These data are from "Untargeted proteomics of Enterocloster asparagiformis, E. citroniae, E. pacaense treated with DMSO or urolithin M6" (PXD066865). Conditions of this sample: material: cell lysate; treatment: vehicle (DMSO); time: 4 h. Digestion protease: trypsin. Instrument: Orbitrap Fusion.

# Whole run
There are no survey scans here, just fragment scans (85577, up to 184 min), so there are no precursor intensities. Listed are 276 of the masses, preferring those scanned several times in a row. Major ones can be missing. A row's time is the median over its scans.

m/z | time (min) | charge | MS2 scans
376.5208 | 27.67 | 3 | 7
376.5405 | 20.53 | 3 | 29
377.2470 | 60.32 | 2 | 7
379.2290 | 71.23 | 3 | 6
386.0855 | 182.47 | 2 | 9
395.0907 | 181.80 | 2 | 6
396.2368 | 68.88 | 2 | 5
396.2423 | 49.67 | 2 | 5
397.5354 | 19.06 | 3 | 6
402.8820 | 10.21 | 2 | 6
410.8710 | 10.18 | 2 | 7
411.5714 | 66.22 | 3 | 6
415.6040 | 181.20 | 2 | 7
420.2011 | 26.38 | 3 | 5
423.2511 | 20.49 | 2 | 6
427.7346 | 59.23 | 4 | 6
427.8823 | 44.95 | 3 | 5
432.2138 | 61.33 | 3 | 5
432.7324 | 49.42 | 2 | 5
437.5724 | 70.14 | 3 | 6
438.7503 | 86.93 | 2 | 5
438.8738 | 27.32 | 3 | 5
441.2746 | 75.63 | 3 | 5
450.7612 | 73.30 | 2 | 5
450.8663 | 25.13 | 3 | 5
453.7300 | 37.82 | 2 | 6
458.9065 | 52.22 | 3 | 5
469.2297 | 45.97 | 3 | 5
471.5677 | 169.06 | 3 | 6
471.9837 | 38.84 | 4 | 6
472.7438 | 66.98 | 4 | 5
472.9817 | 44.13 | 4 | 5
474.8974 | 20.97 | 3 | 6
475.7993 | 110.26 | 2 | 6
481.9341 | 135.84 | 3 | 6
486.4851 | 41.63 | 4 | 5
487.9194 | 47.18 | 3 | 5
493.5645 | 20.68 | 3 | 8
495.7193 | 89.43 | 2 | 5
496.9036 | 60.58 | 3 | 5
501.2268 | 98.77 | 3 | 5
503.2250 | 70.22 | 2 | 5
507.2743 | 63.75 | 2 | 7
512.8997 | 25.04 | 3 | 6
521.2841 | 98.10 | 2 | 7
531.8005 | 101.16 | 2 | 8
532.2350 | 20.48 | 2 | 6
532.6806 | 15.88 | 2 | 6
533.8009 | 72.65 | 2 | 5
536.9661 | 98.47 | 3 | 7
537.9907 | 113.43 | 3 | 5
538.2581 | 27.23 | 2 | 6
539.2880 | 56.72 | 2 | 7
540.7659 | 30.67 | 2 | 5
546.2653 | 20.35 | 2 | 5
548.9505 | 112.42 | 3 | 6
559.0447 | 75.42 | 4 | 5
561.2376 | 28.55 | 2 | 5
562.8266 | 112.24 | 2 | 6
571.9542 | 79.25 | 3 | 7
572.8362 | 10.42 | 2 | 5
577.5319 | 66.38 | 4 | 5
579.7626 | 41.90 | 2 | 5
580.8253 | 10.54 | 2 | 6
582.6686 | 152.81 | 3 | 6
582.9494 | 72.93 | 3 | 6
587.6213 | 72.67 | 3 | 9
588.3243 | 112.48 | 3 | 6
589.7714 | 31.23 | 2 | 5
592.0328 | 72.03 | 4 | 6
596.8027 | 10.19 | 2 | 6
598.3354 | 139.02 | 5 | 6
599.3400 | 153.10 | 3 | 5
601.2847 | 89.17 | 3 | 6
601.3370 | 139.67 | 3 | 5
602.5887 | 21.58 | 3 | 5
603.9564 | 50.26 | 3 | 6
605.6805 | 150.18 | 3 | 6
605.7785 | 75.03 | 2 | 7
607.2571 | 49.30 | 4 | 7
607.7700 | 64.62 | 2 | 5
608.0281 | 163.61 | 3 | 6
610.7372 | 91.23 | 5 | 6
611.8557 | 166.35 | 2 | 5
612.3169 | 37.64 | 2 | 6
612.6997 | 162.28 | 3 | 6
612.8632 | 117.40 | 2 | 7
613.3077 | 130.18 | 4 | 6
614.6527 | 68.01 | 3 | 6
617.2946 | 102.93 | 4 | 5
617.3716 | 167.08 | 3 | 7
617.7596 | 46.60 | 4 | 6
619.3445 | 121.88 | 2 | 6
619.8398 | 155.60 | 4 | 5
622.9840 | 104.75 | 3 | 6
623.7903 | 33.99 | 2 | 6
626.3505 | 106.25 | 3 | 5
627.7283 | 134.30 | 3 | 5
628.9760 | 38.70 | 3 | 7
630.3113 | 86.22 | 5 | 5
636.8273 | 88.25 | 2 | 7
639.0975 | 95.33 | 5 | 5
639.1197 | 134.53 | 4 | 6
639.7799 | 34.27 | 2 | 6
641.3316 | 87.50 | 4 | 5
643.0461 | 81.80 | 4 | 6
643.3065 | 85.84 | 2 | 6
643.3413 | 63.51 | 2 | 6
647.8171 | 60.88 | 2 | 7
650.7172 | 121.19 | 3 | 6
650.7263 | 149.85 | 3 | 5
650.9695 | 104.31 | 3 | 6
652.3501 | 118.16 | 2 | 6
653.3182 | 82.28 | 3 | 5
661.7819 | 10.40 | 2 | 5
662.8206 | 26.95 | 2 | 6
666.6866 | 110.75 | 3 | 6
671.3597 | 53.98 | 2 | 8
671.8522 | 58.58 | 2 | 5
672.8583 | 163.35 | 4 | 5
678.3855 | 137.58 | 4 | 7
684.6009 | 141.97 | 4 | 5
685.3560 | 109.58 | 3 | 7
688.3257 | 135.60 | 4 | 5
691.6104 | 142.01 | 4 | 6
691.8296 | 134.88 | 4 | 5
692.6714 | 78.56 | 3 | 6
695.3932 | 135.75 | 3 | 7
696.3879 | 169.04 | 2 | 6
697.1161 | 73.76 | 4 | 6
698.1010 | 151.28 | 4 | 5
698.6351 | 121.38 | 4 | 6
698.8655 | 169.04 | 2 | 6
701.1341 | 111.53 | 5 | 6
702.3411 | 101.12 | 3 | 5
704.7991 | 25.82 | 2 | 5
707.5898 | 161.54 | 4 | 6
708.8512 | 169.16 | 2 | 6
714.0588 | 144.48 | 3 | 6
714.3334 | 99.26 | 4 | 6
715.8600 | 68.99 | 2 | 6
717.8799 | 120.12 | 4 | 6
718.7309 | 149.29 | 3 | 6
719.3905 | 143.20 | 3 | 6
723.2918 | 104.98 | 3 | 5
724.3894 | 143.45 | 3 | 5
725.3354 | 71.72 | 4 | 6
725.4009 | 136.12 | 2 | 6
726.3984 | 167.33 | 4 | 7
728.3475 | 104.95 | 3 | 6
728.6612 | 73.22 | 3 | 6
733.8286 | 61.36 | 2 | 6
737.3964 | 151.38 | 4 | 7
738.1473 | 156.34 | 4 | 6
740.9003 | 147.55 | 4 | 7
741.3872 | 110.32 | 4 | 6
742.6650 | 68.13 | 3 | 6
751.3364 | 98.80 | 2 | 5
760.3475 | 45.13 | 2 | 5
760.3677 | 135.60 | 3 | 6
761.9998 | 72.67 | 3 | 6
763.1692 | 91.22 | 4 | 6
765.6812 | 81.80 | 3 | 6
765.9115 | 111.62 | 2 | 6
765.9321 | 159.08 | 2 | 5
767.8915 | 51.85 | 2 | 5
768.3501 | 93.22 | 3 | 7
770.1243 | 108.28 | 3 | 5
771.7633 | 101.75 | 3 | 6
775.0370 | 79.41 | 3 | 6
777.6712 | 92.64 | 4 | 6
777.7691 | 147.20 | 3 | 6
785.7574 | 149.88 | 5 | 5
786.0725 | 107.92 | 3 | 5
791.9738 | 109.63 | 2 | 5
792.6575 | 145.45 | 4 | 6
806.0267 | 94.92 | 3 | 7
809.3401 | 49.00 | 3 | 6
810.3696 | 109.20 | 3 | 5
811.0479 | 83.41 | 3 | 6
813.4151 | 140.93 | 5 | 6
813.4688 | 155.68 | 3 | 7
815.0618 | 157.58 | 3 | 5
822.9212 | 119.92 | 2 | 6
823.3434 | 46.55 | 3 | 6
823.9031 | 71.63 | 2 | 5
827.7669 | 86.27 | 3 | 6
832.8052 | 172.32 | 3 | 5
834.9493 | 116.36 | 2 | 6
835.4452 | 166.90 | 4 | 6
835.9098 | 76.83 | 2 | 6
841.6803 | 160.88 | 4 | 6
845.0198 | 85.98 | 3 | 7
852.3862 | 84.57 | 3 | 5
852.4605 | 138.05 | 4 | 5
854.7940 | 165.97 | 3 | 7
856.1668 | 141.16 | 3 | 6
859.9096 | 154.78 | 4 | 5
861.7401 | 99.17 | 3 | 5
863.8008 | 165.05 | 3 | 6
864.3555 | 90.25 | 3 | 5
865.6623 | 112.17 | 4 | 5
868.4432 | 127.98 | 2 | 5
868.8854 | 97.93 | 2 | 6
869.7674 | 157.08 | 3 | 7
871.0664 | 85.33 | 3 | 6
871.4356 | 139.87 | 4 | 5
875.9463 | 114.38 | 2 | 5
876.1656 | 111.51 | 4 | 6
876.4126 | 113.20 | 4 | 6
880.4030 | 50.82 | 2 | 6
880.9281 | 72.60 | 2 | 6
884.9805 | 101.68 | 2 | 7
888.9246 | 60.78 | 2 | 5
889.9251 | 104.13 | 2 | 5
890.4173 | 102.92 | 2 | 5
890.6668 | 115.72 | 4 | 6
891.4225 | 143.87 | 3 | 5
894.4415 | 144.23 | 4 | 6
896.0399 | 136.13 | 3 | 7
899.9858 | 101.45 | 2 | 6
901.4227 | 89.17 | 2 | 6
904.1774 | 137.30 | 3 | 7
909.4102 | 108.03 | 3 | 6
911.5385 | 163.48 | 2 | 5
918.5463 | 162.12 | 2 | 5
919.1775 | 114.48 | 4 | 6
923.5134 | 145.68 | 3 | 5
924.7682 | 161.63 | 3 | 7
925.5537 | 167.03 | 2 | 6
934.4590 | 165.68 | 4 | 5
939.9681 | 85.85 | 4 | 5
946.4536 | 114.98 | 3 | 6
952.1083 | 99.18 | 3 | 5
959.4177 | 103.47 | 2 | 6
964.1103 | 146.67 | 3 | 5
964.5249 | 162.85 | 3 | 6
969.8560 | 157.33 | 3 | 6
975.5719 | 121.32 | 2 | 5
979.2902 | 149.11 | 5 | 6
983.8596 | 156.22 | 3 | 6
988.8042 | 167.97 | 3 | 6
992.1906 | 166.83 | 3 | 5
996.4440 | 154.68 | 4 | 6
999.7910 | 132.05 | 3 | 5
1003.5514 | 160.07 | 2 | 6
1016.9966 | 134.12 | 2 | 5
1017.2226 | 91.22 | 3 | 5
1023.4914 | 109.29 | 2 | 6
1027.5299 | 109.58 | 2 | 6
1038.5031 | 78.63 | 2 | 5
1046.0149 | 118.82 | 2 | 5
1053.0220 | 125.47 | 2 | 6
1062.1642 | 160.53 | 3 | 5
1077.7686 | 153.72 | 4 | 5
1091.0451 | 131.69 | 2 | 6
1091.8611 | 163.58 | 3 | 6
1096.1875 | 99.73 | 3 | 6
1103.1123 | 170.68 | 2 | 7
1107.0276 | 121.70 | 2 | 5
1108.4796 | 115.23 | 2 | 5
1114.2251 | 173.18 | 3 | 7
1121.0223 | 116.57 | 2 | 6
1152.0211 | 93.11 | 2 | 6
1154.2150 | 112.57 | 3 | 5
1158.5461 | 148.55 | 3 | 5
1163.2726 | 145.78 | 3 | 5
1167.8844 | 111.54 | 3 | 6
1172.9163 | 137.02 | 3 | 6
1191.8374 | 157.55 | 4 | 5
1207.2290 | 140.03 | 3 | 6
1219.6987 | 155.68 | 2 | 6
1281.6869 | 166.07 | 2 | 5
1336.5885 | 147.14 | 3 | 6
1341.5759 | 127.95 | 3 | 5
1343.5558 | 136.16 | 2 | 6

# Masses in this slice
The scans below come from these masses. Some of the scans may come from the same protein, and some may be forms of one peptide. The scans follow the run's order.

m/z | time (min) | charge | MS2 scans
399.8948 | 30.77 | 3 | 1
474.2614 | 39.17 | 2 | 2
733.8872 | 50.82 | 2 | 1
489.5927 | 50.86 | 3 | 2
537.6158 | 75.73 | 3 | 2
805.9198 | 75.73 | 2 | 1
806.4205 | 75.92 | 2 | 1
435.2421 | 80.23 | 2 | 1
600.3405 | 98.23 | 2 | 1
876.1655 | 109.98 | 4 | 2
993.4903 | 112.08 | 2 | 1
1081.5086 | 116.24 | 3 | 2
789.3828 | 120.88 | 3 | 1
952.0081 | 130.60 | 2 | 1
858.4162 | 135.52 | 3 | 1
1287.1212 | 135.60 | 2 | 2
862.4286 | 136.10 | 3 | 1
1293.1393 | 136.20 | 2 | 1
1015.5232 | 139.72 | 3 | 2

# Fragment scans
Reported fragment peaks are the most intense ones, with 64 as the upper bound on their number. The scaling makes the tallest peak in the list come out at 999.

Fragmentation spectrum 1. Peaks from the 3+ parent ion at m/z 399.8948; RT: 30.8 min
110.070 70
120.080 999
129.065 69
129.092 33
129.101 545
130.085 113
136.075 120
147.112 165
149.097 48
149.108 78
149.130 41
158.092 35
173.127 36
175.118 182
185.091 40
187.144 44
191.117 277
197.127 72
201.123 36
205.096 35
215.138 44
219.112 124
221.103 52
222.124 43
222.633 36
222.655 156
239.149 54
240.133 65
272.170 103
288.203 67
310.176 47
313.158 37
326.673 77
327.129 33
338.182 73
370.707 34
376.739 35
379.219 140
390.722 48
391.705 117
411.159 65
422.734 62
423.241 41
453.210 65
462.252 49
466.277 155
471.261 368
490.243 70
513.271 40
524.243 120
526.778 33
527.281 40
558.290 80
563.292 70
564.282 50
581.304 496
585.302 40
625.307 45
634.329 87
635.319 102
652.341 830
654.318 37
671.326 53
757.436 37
Candidate: KQPSPTDIRR
Probability correct: 90%
Protein: DUF4194 domain-containing protein (WMQ36_18210, A0ABV1D949, Enterocloster hominis)
Peak assignments:
ion	m/z
b2-H2O²⁺	120.08
y1-NH3	158.09
y1	175.12
y3²⁺	222.66
b2-H2O	239.15
b2-NH3	240.13
y6-NH3²⁺	370.71
y6²⁺	379.22
y7²⁺	422.73
y8-H2O²⁺	462.25
y8²⁺	471.26
y9-NH3²⁺	526.78
y9-NH3²⁺ M+1	527.28
y6	757.44

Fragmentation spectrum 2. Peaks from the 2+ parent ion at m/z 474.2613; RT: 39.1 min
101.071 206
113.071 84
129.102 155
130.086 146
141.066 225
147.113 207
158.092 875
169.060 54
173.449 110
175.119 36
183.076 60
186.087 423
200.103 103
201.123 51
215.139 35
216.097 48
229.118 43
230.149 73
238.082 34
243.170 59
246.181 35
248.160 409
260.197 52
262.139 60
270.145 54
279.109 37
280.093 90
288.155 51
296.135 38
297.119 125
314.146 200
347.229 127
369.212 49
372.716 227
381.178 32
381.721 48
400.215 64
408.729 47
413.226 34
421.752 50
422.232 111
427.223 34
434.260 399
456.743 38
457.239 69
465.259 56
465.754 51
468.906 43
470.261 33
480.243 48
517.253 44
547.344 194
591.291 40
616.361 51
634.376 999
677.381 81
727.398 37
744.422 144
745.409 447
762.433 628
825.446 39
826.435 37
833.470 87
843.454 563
Candidate: NAQSLSVTK
Probability correct: 99%
Protein: Ion-translocating oxidoreductase complex subunit G (rnfG, A0A3E2VF48, Enterocloster citroniae)
Peak assignments:
ion	m/z
imm. Q	101.07
y1-H2O	129.10
y1-NH3	130.09
y1	147.11
a2	158.09
b2-NH3	169.06
b2	186.09
internal-AQ	200.10
internal-SL	201.12
internal-QS	216.10
y2-H2O	230.15
y2	248.16
internal-SLS-H2O	270.15
internal-SLS	288.16
b3-H2O	296.14
b3-NH3	297.12
b3	314.15
y3	347.23
y7-H2O²⁺	372.72
y7²⁺	381.72
internal-AQSL	400.22
y8-NH3²⁺	408.73
y4	434.26
prec-H2O²⁺	465.26
y5	547.34
y6-H2O	616.36
y6	634.38
y7-H2O	744.42
y7-NH3	745.41
y7	762.43
y8	833.47

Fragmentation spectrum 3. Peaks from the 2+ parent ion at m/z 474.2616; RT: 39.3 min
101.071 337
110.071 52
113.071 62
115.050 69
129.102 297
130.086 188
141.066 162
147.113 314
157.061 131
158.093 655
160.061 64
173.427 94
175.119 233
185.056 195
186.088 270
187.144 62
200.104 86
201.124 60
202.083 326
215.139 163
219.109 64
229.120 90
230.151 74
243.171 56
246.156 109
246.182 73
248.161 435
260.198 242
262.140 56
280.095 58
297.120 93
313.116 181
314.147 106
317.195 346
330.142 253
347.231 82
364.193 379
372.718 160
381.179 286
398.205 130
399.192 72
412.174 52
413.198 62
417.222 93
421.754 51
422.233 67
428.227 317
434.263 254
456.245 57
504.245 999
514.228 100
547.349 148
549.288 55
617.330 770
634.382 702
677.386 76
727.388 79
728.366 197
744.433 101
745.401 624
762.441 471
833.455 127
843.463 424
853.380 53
The same precursor as scan 2 and at about the same time. The peaks in common include that scan's b3, y1, y2, y3, y4, y5, y6 and y7.
Candidate: NAQSLSVTK
Probability correct: 99%
Protein: Ion-translocating oxidoreductase complex subunit G (rnfG, A0A3E2VF48, Enterocloster citroniae)
Peak assignments:
ion	m/z
imm. Q	101.07
y1-H2O	129.10
y1-NH3	130.09
y1	147.11
a2	158.09
b2	186.09
y2-H2O	230.15
y2	248.16
b3-NH3	297.12
b3	314.15
y3	347.23
y7-H2O²⁺	372.72
y4	434.26
y5	547.35
y6	634.38
y7-H2O	744.43
y7	762.44

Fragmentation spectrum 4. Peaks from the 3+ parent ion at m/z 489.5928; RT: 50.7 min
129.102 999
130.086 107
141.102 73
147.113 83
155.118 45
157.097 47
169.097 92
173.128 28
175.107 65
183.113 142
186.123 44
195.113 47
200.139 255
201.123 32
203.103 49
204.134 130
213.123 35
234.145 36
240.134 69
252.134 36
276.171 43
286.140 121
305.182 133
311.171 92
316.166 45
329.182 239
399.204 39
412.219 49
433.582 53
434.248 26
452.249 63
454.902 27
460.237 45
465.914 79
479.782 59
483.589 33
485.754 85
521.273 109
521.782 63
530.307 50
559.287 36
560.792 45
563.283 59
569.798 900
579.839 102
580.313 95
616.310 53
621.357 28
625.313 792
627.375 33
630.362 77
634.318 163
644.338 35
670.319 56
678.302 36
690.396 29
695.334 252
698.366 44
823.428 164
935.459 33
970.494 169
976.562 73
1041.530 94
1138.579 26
Candidate: AKEPAFKDQFTGK
Probability correct: 99%
Protein: Ion-translocating oxidoreductase complex subunit G (rnfG, A0A3E2VF48, Enterocloster citroniae)
Peak assignments:
ion	m/z
y1-H2O	129.10
y1-NH3	130.09
internal-PA-CO	141.10
y1	147.11
internal-PA	169.10
b2-NH3	183.11
y2-H2O	186.12
b2	200.14
y2	204.13
b5-H2O²⁺	240.13
internal-FK	276.17
y3	305.18
b3-H2O	311.17
internal-PAF	316.17
b3	329.18
y7²⁺	412.22
y4	452.25
y12³⁺	465.91
prec-H2O³⁺	483.59
y8²⁺	485.75
y9²⁺	521.27
internal-PAFKD	559.29
y10-H2O²⁺	560.79
y5-NH3	563.28
y10²⁺	569.80
y5	580.31
y11-H2O²⁺	625.31
y11²⁺	634.32
b6	644.34
y6-NH3	678.30
y6	695.33
y12²⁺	698.37
y7	823.43
y8	970.49
y9	1041.53
y10	1138.58

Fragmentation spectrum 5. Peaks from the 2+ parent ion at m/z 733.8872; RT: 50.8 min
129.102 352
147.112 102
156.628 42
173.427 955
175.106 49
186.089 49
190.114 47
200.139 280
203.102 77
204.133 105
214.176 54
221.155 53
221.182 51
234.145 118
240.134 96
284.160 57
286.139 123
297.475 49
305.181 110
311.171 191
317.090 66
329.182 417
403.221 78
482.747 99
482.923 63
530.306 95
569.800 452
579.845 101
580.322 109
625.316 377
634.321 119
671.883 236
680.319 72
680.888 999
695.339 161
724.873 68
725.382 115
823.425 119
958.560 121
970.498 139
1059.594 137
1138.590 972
The same neutral mass as scan 4, at another charge and at about the same time. Shared peaks include scan 4's y2, y3, y6, y7, y8, y10, y10²⁺ and y11²⁺.
Candidate: AKEPAFKDQFTGK
Probability correct: 99%
Protein: Ion-translocating oxidoreductase complex subunit G (rnfG, A0A3E2VF48, Enterocloster citroniae)
Peak assignments:
ion	m/z
y1-H2O	129.10
y1	147.11
b2	200.14
y2	204.13
y3	305.18
b3-H2O	311.17
b3	329.18
y7-H2O²⁺	403.22
y10²⁺	569.80
y11-H2O²⁺	625.32
y11²⁺	634.32
y6	695.34
prec-H2O²⁺	724.87
prec-NH3²⁺	725.38
y7	823.43
y8	970.50
y10	1138.59

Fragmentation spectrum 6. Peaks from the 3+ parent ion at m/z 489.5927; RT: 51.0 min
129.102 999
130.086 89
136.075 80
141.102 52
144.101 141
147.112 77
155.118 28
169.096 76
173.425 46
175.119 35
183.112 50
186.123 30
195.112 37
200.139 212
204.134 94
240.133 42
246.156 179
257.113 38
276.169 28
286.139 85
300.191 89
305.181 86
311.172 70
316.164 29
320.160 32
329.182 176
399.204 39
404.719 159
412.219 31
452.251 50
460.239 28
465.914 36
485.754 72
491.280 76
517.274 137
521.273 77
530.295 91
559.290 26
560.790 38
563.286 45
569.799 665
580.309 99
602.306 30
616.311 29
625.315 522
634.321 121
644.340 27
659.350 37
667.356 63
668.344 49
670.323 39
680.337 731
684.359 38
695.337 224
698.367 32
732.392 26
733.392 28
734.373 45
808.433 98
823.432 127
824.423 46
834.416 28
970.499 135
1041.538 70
The same precursor as scan 4 and at about the same time. The peaks in common include scan 4's y8, y8²⁺, y9, y9²⁺, y10²⁺, y11²⁺, y12²⁺ and y12³⁺.
Candidate: AKEPAFKDQFTGK
Probability correct: 99%
Protein: Ion-translocating oxidoreductase complex subunit G (rnfG, A0A3E2VF48, Enterocloster citroniae)
Peak assignments:
ion	m/z
y1-H2O	129.10
y1-NH3	130.09
internal-PA-CO	141.10
y1	147.11
internal-PA	169.10
b2-NH3	183.11
y2-H2O	186.12
b2	200.14
y2	204.13
b5-H2O²⁺	240.13
internal-FK	276.17
y3	305.18
b3-H2O	311.17
internal-PAF	316.16
b3	329.18
y7²⁺	412.22
y4	452.25
y12³⁺	465.91
y8²⁺	485.75
y9²⁺	521.27
internal-PAFKD	559.29
y10-H2O²⁺	560.79
y5-NH3	563.29
y10²⁺	569.80
y5	580.31
y11-H2O²⁺	625.32
y11²⁺	634.32
b6	644.34
y6	695.34
y12²⁺	698.37
y7	823.43
y8	970.50
y9	1041.54

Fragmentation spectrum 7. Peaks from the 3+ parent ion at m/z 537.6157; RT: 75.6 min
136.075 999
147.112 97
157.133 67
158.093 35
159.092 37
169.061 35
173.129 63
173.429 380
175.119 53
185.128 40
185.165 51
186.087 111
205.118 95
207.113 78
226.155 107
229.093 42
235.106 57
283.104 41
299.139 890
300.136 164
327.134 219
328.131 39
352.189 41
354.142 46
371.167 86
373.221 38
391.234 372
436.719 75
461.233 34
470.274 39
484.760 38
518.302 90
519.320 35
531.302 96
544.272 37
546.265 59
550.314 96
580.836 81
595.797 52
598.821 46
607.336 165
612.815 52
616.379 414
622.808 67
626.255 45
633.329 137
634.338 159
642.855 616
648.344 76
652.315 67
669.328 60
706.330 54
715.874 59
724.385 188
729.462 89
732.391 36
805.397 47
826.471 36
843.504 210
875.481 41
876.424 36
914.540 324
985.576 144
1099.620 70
Candidate: YYANNAANLPKPFK
Probability correct: 99%
Protein: Histidine--tRNA ligase (CLOSTASPAR_00658, C0CUG8, [Clostridium] asparagiforme)
Peak assignments:
ion	m/z
imm. Y	136.08
y1	147.11
internal-AN-CO	158.09
internal-AN	186.09
internal-YA-CO	207.11
internal-PK	226.16
internal-NN	229.09
internal-YA	235.11
a2	299.14
b2	327.13
internal-ANNA	371.17
y3-H2O	373.22
y3	391.23
internal-PKPF	470.27
y10²⁺	550.31
y11-NH3²⁺	598.82
y11²⁺	607.34
y5	616.38
b5	626.26
y12-NH3²⁺	634.34
y12²⁺	642.86
y13-NH3²⁺	715.87
y13²⁺	724.39
y6	729.46
y7-NH3	826.47
y7	843.50
y8	914.54
y9	985.58
y10	1099.62

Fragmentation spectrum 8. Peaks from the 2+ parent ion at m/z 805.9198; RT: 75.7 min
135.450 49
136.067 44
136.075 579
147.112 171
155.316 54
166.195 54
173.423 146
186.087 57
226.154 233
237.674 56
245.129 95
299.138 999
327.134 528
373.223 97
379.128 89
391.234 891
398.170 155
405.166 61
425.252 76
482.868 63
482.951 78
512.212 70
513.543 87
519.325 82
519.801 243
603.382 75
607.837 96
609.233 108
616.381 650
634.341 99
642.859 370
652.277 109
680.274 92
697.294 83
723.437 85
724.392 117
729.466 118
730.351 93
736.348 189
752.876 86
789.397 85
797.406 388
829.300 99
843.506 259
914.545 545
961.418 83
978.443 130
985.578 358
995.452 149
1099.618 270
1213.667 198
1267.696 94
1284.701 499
Same neutral mass as scan 7, in a different charge state and at about the same time. Shared peaks include that scan's y5, y6, y7, y8, y9, y10, y12²⁺ and y13²⁺.
Candidate: YYANNAANLPKPFK
Probability correct: 99%
Protein: Histidine--tRNA ligase (CLOSTASPAR_00658, C0CUG8, [Clostridium] asparagiforme)
Peak assignments:
ion	m/z
imm. Y	136.08
y1	147.11
internal-AN	186.09
internal-PK	226.15
internal-PF	245.13
a2	299.14
b2	327.13
y3-H2O	373.22
y3	391.23
b3	398.17
b4	512.21
y4	519.33
b5-NH3	609.23
y5	616.38
y12-NH3²⁺	634.34
y12²⁺	642.86
b6-NH3	680.27
b6	697.29
y13²⁺	724.39
y6	729.47
prec-NH3²⁺	797.41
y7	843.51
y8	914.55
y9	985.58
b9	995.45
y10	1099.62
y11	1213.67
y12	1284.70

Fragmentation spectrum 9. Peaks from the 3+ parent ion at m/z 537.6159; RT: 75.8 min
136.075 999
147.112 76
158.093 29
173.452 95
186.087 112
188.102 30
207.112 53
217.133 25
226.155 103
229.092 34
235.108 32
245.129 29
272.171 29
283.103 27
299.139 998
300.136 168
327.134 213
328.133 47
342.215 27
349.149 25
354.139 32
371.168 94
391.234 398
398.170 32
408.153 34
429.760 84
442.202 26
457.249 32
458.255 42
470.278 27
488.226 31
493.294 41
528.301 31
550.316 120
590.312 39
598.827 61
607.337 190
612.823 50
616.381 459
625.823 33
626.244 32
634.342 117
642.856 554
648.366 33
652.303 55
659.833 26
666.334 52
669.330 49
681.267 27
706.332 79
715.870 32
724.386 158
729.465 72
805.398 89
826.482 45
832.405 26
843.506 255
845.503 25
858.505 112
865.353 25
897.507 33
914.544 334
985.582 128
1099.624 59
The same precursor as scan 7 and at about the same time. The peaks in common include that scan's y7, y8, y9, y10, y10²⁺, y11²⁺, y12²⁺ and y13²⁺.
Candidate: YYANNAANLPKPFK
Probability correct: 99%
Protein: Histidine--tRNA ligase (CLOSTASPAR_00658, C0CUG8, [Clostridium] asparagiforme)
Peak assignments:
ion	m/z
imm. Y	136.08
y1	147.11
internal-AN-CO	158.09
internal-AN	186.09
internal-YA-CO	207.11
internal-PF-CO	217.13
internal-PK	226.16
internal-NN	229.09
internal-YA	235.11
internal-PF	245.13
a2	299.14
b2	327.13
internal-YAN	349.15
internal-ANNA	371.17
y3	391.23
b3	398.17
internal-PKPF	470.28
y9²⁺	493.29
y10²⁺	550.32
y11-NH3²⁺	598.83
y11²⁺	607.34
y5	616.38
y12-NH3²⁺	634.34
y12²⁺	642.86
y13-NH3²⁺	715.87
y13²⁺	724.39
y6	729.47
y7-NH3	826.48
y7	843.51
b8-NH3	865.35
y8	914.54
y9	985.58
y10	1099.62

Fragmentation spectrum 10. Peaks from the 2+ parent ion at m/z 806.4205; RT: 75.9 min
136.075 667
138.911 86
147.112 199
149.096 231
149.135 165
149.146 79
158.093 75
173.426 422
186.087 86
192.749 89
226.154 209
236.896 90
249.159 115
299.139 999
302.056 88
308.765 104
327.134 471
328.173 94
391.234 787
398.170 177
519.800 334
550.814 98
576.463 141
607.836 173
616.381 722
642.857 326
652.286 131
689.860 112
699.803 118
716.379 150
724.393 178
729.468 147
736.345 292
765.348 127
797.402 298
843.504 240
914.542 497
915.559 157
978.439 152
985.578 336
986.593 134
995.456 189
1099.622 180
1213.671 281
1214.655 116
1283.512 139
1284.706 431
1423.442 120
Candidate: YYANNAANLPKPFK via the M+1 peak
Probability correct: 99%
Protein: Histidine--tRNA ligase (CLOSTASPAR_00658, C0CUG8, [Clostridium] asparagiforme)
Peak assignments:
ion	m/z
imm. Y	136.08
y1	147.11
internal-AN-CO	158.09
internal-AN	186.09
internal-PK	226.15
a2	299.14
b2	327.13
y3	391.23
b3	398.17
y5	616.38
y12²⁺	642.86
y13²⁺	724.39
y6	729.47
prec-NH3²⁺	797.40
y7	843.50
y8	914.54
b9-NH3	978.44
y9	985.58
b9	995.46
y10	1099.62
y11	1213.67
y12	1284.71

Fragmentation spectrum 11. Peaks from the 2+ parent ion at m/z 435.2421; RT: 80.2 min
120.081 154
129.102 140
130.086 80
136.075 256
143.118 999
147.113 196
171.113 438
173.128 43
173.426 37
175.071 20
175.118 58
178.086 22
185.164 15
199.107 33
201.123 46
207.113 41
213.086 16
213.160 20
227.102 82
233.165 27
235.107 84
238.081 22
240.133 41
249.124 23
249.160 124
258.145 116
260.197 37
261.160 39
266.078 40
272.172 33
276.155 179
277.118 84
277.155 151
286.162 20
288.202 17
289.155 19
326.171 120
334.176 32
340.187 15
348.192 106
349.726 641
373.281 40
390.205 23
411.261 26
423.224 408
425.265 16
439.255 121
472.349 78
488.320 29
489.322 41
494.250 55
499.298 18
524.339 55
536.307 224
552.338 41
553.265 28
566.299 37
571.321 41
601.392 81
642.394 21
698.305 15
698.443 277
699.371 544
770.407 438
Candidate: VAYLFEK
Probability correct: 99%
Protein: Histidine--tRNA ligase (CLOSTASPAR_00658, C0CUG8, [Clostridium] asparagiforme)
Peak assignments:
ion	m/z
imm. F	120.08
y1-H2O	129.10
y1-NH3	130.09
imm. Y	136.08
a2	143.12
y1	147.11
b2	171.11
internal-AY-CO	207.11
internal-LF-CO	233.17
internal-AY	235.11
internal-FE-CO	249.12
internal-YL-CO	249.16
y2-H2O	258.15
internal-LF	261.16
y2	276.16
internal-FE	277.12
internal-YL	277.16
b3	334.18
internal-AYL	348.19
internal-LFE	390.21
y3	423.22
y4	536.31
internal-YLFE	553.27
y5	699.37
y6	770.41

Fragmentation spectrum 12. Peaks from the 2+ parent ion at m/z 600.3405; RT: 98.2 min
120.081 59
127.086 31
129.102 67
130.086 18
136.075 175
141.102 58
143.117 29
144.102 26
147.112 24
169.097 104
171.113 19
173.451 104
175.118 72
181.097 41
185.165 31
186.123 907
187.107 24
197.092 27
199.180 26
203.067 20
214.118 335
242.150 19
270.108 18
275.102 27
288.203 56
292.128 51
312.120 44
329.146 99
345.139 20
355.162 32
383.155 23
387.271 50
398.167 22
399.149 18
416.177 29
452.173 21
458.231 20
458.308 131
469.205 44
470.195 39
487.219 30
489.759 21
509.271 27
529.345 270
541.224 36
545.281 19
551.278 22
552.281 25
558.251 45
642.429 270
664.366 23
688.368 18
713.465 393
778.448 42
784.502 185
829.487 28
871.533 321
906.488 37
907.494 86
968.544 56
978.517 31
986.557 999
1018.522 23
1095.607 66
Candidate: NVDSAALAAVIR
Probability correct: 99%
Protein: Histidine--tRNA ligase (CLOSTASPAR_00658, C0CUG8, [Clostridium] asparagiforme)
Peak assignments:
ion	m/z
internal-AV-CO	143.12
internal-AV	171.11
y1	175.12
a2	186.12
b2-NH3	197.09
internal-DS	203.07
b2	214.12
internal-AAV	242.15
y2	288.20
b3-NH3	312.12
b3	329.15
internal-DSAA	345.14
y3	387.27
b4-H2O	398.17
b4-NH3	399.15
b4	416.18
y4	458.31
b5-H2O	469.21
b5	487.22
y5	529.35
b6-NH3	541.22
b6	558.25
y6	642.43
y7	713.47
y8	784.50
y9	871.53
y10-H2O	968.54
y10	986.56

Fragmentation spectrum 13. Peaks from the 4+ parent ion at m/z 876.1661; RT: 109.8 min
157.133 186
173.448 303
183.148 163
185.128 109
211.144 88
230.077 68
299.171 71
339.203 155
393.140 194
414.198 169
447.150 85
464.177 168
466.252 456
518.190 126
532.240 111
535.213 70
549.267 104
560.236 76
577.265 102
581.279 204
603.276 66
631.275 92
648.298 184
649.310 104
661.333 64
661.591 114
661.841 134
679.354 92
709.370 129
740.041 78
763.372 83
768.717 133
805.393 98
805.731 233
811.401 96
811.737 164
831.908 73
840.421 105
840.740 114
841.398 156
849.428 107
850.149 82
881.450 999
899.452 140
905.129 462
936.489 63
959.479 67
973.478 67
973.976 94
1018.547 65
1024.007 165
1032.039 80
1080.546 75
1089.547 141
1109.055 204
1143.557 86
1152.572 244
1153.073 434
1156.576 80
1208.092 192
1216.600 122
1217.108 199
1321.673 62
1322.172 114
Candidate: unassigned

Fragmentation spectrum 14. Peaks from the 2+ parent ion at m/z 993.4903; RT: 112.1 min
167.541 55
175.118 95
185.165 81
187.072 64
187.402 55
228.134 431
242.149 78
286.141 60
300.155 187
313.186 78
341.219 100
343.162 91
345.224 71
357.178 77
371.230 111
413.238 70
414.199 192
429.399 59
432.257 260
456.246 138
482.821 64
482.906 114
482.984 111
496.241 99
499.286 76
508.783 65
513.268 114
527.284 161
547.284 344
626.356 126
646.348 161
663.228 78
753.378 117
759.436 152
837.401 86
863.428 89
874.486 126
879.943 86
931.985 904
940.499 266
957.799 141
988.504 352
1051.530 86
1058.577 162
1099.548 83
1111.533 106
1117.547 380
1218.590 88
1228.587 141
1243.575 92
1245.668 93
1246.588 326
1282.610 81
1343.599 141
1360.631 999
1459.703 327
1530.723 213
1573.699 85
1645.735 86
Candidate: LNLDAVNEENDLVDSGLR
Probability correct: 99%
Protein: Histidine--tRNA ligase (CLOSTASPAR_00658, C0CUG8, [Clostridium] asparagiforme)
Peak assignments:
ion	m/z
y1	175.12
internal-DA	187.07
b2	228.13
internal-DAV	286.14
internal-LDA	300.16
b3	341.22
internal-NLD	343.16
y3	345.22
internal-NLDA	414.20
y4	432.26
b4	456.25
a5	499.29
b5	527.28
y5	547.28
b6	626.36
y6	646.35
y7	759.44
y9	988.50
y10-H2O	1099.55
y10	1117.55
y11-H2O	1228.59
y11	1246.59
y12-NH3	1343.60
y12	1360.63
y13	1459.70
y14	1530.72

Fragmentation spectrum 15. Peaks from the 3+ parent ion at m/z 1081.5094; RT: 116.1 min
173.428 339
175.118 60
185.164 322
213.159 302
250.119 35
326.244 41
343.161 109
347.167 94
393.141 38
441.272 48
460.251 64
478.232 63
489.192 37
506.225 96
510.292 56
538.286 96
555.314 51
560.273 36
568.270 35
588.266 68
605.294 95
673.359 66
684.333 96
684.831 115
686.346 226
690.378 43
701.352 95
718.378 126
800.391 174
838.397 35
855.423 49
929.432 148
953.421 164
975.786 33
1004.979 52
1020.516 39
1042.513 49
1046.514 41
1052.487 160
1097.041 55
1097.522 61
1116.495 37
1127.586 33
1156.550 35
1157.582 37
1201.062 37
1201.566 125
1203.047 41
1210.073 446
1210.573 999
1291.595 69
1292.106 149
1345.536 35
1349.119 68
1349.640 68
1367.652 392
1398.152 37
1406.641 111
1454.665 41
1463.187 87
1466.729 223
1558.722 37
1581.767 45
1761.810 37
Candidate: unassigned

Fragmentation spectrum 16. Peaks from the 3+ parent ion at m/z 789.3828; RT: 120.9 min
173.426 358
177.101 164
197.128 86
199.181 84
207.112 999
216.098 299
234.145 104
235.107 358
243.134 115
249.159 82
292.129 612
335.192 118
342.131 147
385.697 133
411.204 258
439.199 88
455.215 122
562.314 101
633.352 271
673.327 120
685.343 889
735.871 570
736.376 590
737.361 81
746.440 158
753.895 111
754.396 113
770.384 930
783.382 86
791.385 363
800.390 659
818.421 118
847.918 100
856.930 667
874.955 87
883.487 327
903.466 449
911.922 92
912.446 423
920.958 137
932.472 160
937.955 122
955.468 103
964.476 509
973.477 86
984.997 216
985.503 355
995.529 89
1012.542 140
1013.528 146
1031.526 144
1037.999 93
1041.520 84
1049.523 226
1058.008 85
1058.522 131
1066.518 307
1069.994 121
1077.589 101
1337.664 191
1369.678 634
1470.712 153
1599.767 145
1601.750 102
Candidate: SFGFSQIETPC[+58.0055]VEHIANLTSK
Probability correct: 90%
Protein: Histidine--tRNA ligase (CLOSTASPAR_00658, C0CUG8, [Clostridium] asparagiforme)
Peak assignments:
ion	m/z
a2	207.11
internal-SQ	216.10
y2	234.15
b2	235.11
internal-IE	243.13
b3	292.13
y3	335.19
a4	411.20
b4	439.20
y5	562.31
y6	633.35
y12²⁺	685.34
y13²⁺	735.87
y13²⁺ M+1	736.38
y7	746.44
prec-H2O³⁺	783.38
y14-H2O²⁺	791.39
y14²⁺	800.39
y15-H2O²⁺	847.92
y15²⁺	856.93
y16-NH3²⁺	912.45
y16²⁺	920.96
y17-H2O²⁺	955.47
y17²⁺	964.48
y9	1012.54
y18²⁺	1038.00
y19²⁺	1066.52
y12	1369.68
y13	1470.71
y14	1599.77

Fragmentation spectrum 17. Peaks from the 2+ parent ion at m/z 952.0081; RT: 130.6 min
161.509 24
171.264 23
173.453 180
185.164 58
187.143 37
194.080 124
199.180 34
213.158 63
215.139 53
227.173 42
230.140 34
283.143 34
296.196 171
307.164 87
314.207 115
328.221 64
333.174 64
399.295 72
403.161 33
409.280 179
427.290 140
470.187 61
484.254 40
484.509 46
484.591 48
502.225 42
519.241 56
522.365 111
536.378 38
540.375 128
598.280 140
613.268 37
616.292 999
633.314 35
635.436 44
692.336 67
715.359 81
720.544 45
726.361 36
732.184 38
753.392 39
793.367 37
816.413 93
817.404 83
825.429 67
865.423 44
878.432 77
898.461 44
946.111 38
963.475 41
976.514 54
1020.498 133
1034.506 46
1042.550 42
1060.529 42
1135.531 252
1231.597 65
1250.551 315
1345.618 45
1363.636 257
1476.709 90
Candidate: IVTILLDN[+0.9840]GFTVPGEGEK
Probability correct: 99%
Protein: Histidine--tRNA ligase (CLOSTASPAR_00658, C0CUG8, [Clostridium] asparagiforme)
Peak assignments:
ion	m/z
a2	185.16
internal-TI-CO	187.14
internal-IL-CO	199.18
b2	213.16
internal-TI	215.14
internal-IL	227.17
b3-H2O	296.20
b3	314.21
internal-TIL	328.22
y3	333.17
a4	399.30
b4-H2O	409.28
b4	427.29
internal-PGEGE	470.19
y5	519.24
b5-H2O	522.37
b5	540.38
y6-H2O	598.28
y6	616.29
y7	715.36
y8	816.41
y9	963.48
y10	1020.50
y11	1135.53
y12	1250.55
y13-H2O	1345.62
y13	1363.64
y14	1476.71

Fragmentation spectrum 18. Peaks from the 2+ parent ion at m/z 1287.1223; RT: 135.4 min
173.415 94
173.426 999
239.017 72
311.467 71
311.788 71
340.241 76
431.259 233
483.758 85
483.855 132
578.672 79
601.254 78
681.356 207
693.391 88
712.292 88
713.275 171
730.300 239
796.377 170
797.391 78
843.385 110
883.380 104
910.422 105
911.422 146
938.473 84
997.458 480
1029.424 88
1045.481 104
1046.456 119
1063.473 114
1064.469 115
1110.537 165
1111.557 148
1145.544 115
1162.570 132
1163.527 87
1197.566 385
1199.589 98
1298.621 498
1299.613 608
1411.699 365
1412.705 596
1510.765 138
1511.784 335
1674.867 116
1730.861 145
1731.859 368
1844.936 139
Candidate: AVDGSGNELGYVITSLSNDSYGGAVK
Probability correct: 99%
Protein: Ion-translocating oxidoreductase complex subunit G (rnfG, A0A3E2VF48, Enterocloster citroniae)
Peak assignments:
ion	m/z
y5	431.26
b7	601.25
y7	681.36
b8-H2O	712.29
b8-NH3	713.28
b8	730.30
y8	796.38
b9	843.39
b10-NH3	883.38
y9	910.42
y10	997.46
b11-NH3	1046.46
b11	1063.47
b11 M+1	1064.47
y11	1110.54
y12	1197.57
y13	1298.62
y14	1411.70
y14 M+1	1412.71
y15	1510.77
y17	1730.86

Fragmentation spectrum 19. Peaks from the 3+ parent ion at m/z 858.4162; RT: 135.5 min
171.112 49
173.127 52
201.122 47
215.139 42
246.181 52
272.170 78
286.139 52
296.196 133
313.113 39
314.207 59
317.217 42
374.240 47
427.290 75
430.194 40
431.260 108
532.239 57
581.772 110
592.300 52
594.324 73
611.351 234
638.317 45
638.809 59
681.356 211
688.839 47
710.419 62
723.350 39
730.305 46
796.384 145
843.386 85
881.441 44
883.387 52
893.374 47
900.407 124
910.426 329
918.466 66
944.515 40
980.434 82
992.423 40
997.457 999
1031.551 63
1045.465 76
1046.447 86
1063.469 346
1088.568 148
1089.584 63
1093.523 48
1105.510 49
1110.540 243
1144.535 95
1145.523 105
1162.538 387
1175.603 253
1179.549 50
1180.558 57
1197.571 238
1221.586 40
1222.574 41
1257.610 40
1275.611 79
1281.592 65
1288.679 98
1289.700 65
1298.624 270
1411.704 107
Same neutral mass as scan 18, at another charge and at about the same time. Shared peaks include scan 18's y7, y8, y9, y10, y11, y12, y13 and y14.
Candidate: AVDGSGNELGYVITSLSNDSYGGAVK
Probability correct: 99%
Protein: Ion-translocating oxidoreductase complex subunit G (rnfG, A0A3E2VF48, Enterocloster citroniae)
Peak assignments:
ion	m/z
b2	171.11
internal-SL-CO	173.13
internal-SL	201.12
internal-IT	215.14
y2	246.18
b3	286.14
internal-VIT-H2O	296.20
internal-VIT	314.21
y3	317.22
y4	374.24
b5	430.19
y5	431.26
y6	594.32
y7	681.36
b8	730.31
y8	796.38
b9	843.39
b10-NH3	883.39
b10	900.41
y9	910.43
y10-NH3	980.43
y10	997.46
b11-H2O	1045.47
b11-NH3	1046.45
b11	1063.47
y11-NH3	1093.52
y11	1110.54
b12-NH3	1145.52
b12	1162.54
y12-H2O	1179.55
y12-NH3	1180.56
y12	1197.57
b13-H2O	1257.61
b13	1275.61
y13-NH3	1281.59
y13	1298.62
y14	1411.70

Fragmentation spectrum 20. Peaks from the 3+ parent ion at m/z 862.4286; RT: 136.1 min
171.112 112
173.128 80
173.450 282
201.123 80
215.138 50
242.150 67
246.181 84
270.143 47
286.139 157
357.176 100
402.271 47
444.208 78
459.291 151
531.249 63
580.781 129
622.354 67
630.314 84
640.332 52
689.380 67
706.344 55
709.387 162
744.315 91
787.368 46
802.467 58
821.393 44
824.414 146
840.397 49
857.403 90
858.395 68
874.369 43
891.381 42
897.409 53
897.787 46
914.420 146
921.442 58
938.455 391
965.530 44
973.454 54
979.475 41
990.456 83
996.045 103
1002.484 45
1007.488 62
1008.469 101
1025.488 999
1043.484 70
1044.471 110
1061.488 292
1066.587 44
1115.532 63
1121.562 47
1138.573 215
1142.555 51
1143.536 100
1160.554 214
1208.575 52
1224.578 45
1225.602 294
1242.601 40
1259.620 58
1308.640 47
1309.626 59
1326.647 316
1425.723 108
Candidate: AVDASGNELGFVVTSLSNDSYGGVVK
Probability correct: 99%
Protein: a variant or close relative of Ion-translocating oxidoreductase complex subunit G (rnfG, A0A3E2VF48, Enterocloster citroniae)
Peak assignments:
ion	m/z
b2	171.11
y3²⁺	173.13
internal-VT	201.12
y2	246.18
b3	286.14
b4	357.18
y4	402.27
b5	444.21
y5	459.29
y6	622.35
y7	709.39
b8	744.32
y8	824.41
b9	857.40
b10	914.42
y9	938.46
y10-NH3	1008.47
y10	1025.49
b11-H2O	1043.48
b11-NH3	1044.47
b11	1061.49
y11	1138.57
b12-H2O	1142.56
b12-NH3	1143.54
b12	1160.55
y12-NH3	1208.58
y12	1225.60
b13-NH3	1242.60
b13	1259.62
y13-H2O	1308.64
y13-NH3	1309.63
y13	1326.65
y14	1425.72

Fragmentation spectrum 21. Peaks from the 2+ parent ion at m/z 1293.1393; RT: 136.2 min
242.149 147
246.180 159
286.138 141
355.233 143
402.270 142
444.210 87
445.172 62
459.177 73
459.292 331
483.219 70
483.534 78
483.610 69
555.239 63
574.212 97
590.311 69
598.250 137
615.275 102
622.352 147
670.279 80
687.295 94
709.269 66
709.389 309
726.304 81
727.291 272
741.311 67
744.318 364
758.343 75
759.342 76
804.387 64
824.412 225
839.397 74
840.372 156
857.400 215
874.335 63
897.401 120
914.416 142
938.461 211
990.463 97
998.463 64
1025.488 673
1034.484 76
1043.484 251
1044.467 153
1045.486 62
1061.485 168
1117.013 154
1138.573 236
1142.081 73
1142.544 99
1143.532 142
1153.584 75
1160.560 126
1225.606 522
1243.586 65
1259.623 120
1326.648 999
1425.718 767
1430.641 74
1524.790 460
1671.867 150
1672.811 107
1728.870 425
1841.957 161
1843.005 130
The same neutral mass as scan 20, at another charge and at about the same time. Shared peaks include that scan's y7, y8, y9, y10, y11, y12, y13 and y14.
Candidate: AVDASGNELGFVVTSLSNDSYGGVVK
Probability correct: 99%
Protein: a variant or close relative of Ion-translocating oxidoreductase complex subunit G (rnfG, A0A3E2VF48, Enterocloster citroniae)
Peak assignments:
ion	m/z
y2	246.18
b3	286.14
y4	402.27
b5	444.21
y5	459.29
b6-H2O	483.22
b7-NH3	598.25
b7	615.28
y6	622.35
y7	709.39
b8-H2O	726.30
b8-NH3	727.29
b8	744.32
y8	824.41
b9-H2O	839.40
b9-NH3	840.37
b9	857.40
b10-NH3	897.40
b10	914.42
y9	938.46
y10	1025.49
b11-H2O	1043.48
b11-NH3	1044.47
b11	1061.49
y11	1138.57
b12-H2O	1142.54
b12-NH3	1143.53
b12	1160.56
y12	1225.61
b13	1259.62
y13	1326.65
y14	1425.72
y15	1524.79
y16	1671.87
y17	1728.87
y18	1841.96

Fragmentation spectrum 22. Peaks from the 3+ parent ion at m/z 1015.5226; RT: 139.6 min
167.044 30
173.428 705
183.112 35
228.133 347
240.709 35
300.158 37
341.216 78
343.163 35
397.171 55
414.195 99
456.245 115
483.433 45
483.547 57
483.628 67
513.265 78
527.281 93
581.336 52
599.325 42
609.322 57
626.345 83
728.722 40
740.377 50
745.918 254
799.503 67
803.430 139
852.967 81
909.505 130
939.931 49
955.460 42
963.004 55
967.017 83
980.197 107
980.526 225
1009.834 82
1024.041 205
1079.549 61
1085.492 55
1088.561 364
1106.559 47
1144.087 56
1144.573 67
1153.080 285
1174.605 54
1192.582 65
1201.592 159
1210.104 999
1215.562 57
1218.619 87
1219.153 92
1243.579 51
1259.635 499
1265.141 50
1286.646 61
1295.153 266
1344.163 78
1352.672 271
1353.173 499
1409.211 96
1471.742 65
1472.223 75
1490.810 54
Against scan 14, the neutral mass is about 1058.58 Da heavier. Recurring here: scan 14's b2, b3, b4, b5 and b6. Shifted by that mass: that scan's y4 to 1490.81 (y13 here).
Candidate: LNLDAVNEENDLVDSGLRYDLTLPLSR
Probability correct: 99%
Protein: Histidine--tRNA ligase (CLOSTASPAR_00658, C0CUG8, [Clostridium] asparagiforme)
Peak assignments:
ion	m/z
b2	228.13
b3	341.22
internal-NLD	343.16
internal-NLDA	414.20
b4	456.25
b5	527.28
b6-NH3	609.32
b6	626.35
y13²⁺	745.92
y7	799.50
y14²⁺	803.43
y15²⁺	852.97
y16²⁺	909.51
y17²⁺	967.02
prec-NH3³⁺	1009.83
y18²⁺	1024.04
y19-H2O²⁺	1079.55
y19²⁺	1088.56
y20-H2O²⁺	1144.09
y20-NH3²⁺	1144.57
y20²⁺	1153.08
y21-NH3²⁺	1201.59
y21²⁺	1210.10
y22²⁺	1259.64
y23-NH3²⁺	1286.65
y23²⁺	1295.15
y24-NH3²⁺	1344.16
y24²⁺	1352.67
y24²⁺ M+1	1353.17
y25²⁺	1409.21
y13	1490.81

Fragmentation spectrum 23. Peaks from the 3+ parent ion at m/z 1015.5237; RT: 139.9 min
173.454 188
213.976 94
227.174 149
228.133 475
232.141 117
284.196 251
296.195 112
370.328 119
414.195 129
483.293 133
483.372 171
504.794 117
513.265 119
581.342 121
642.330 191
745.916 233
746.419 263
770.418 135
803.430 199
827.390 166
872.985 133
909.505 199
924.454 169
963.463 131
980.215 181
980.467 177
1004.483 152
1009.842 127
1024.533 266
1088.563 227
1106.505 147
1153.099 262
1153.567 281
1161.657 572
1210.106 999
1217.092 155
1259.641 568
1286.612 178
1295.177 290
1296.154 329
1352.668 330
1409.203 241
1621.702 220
The same precursor as scan 22 and at about the same time. The peaks in common include that scan's y13²⁺, y14²⁺, y16²⁺, y19²⁺, y21²⁺, y22²⁺, y24²⁺ and y25²⁺.
Candidate: LNLDAVNEENDLVDSGLRYDLTLPLSR
Probability correct: 90%
Protein: Histidine--tRNA ligase (CLOSTASPAR_00658, C0CUG8, [Clostridium] asparagiforme)
Peak assignments:
ion	m/z
b2	228.13
internal-NLDA	414.20
y13²⁺	745.92
y13²⁺ M+1	746.42
y14²⁺	803.43
y16²⁺	909.51
b9-H2O	980.47
prec-NH3³⁺	1009.84
y19²⁺	1088.56
y21²⁺	1210.11
y22²⁺	1259.64
y24²⁺	1352.67
y25²⁺	1409.20

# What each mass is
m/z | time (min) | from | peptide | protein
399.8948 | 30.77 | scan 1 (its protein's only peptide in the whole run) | KQPSPTDIRR | DUF4194 domain-containing protein (A0ABV1D949) (rests on one peptide)
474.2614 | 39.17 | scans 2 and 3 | NAQSLSVTK | rnfG
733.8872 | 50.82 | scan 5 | AKEPAFKDQFTGK | rnfG
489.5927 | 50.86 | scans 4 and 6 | AKEPAFKDQFTGK | rnfG
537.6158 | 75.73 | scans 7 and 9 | YYANNAANLPKPFK | Histidine--tRNA ligase (C0CUG8)
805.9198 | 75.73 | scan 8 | YYANNAANLPKPFK | Histidine--tRNA ligase (C0CUG8)
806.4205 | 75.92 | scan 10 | YYANNAANLPKPFK via the M+1 peak | Histidine--tRNA ligase (C0CUG8)
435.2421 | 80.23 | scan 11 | VAYLFEK | Histidine--tRNA ligase (C0CUG8)
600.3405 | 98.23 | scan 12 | NVDSAALAAVIR | Histidine--tRNA ligase (C0CUG8)
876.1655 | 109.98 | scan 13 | no label | -
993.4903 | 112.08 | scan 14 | LNLDAVNEENDLVDSGLR | Histidine--tRNA ligase (C0CUG8)
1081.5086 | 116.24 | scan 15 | no label | -
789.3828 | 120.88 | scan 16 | SFGFSQIETPC[+58.0055]VEHIANLTSK | Histidine--tRNA ligase (C0CUG8)
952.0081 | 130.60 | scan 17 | IVTILLDN[+0.9840]GFTVPGEGEK | Histidine--tRNA ligase (C0CUG8)
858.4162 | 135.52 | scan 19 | AVDGSGNELGYVITSLSNDSYGGAVK | rnfG
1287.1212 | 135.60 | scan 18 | AVDGSGNELGYVITSLSNDSYGGAVK | rnfG
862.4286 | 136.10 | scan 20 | AVDASGNELGFVVTSLSNDSYGGVVK | a variant or close relative of rnfG
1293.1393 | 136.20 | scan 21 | AVDASGNELGFVVTSLSNDSYGGVVK | a variant or close relative of rnfG
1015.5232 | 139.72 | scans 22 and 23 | LNLDAVNEENDLVDSGLRYDLTLPLSR | Histidine--tRNA ligase (C0CUG8)

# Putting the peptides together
- Scans 2, 3, 4, 5, 6, 18, 19, 20 and 21: 4 peptides of Ion-translocating oxidoreductase complex subunit G (rnfG, A0A3E2VF48, Enterocloster citroniae) or of its close relatives.
- Scans 7, 8, 9, 10, 11, 12, 14, 16, 17, 22 and 23: 7 peptides of Histidine--tRNA ligase (CLOSTASPAR_00658, C0CUG8, [Clostridium] asparagiforme). These scans cover residues 35-55, 74-114 and 339-375 of its 421 residues.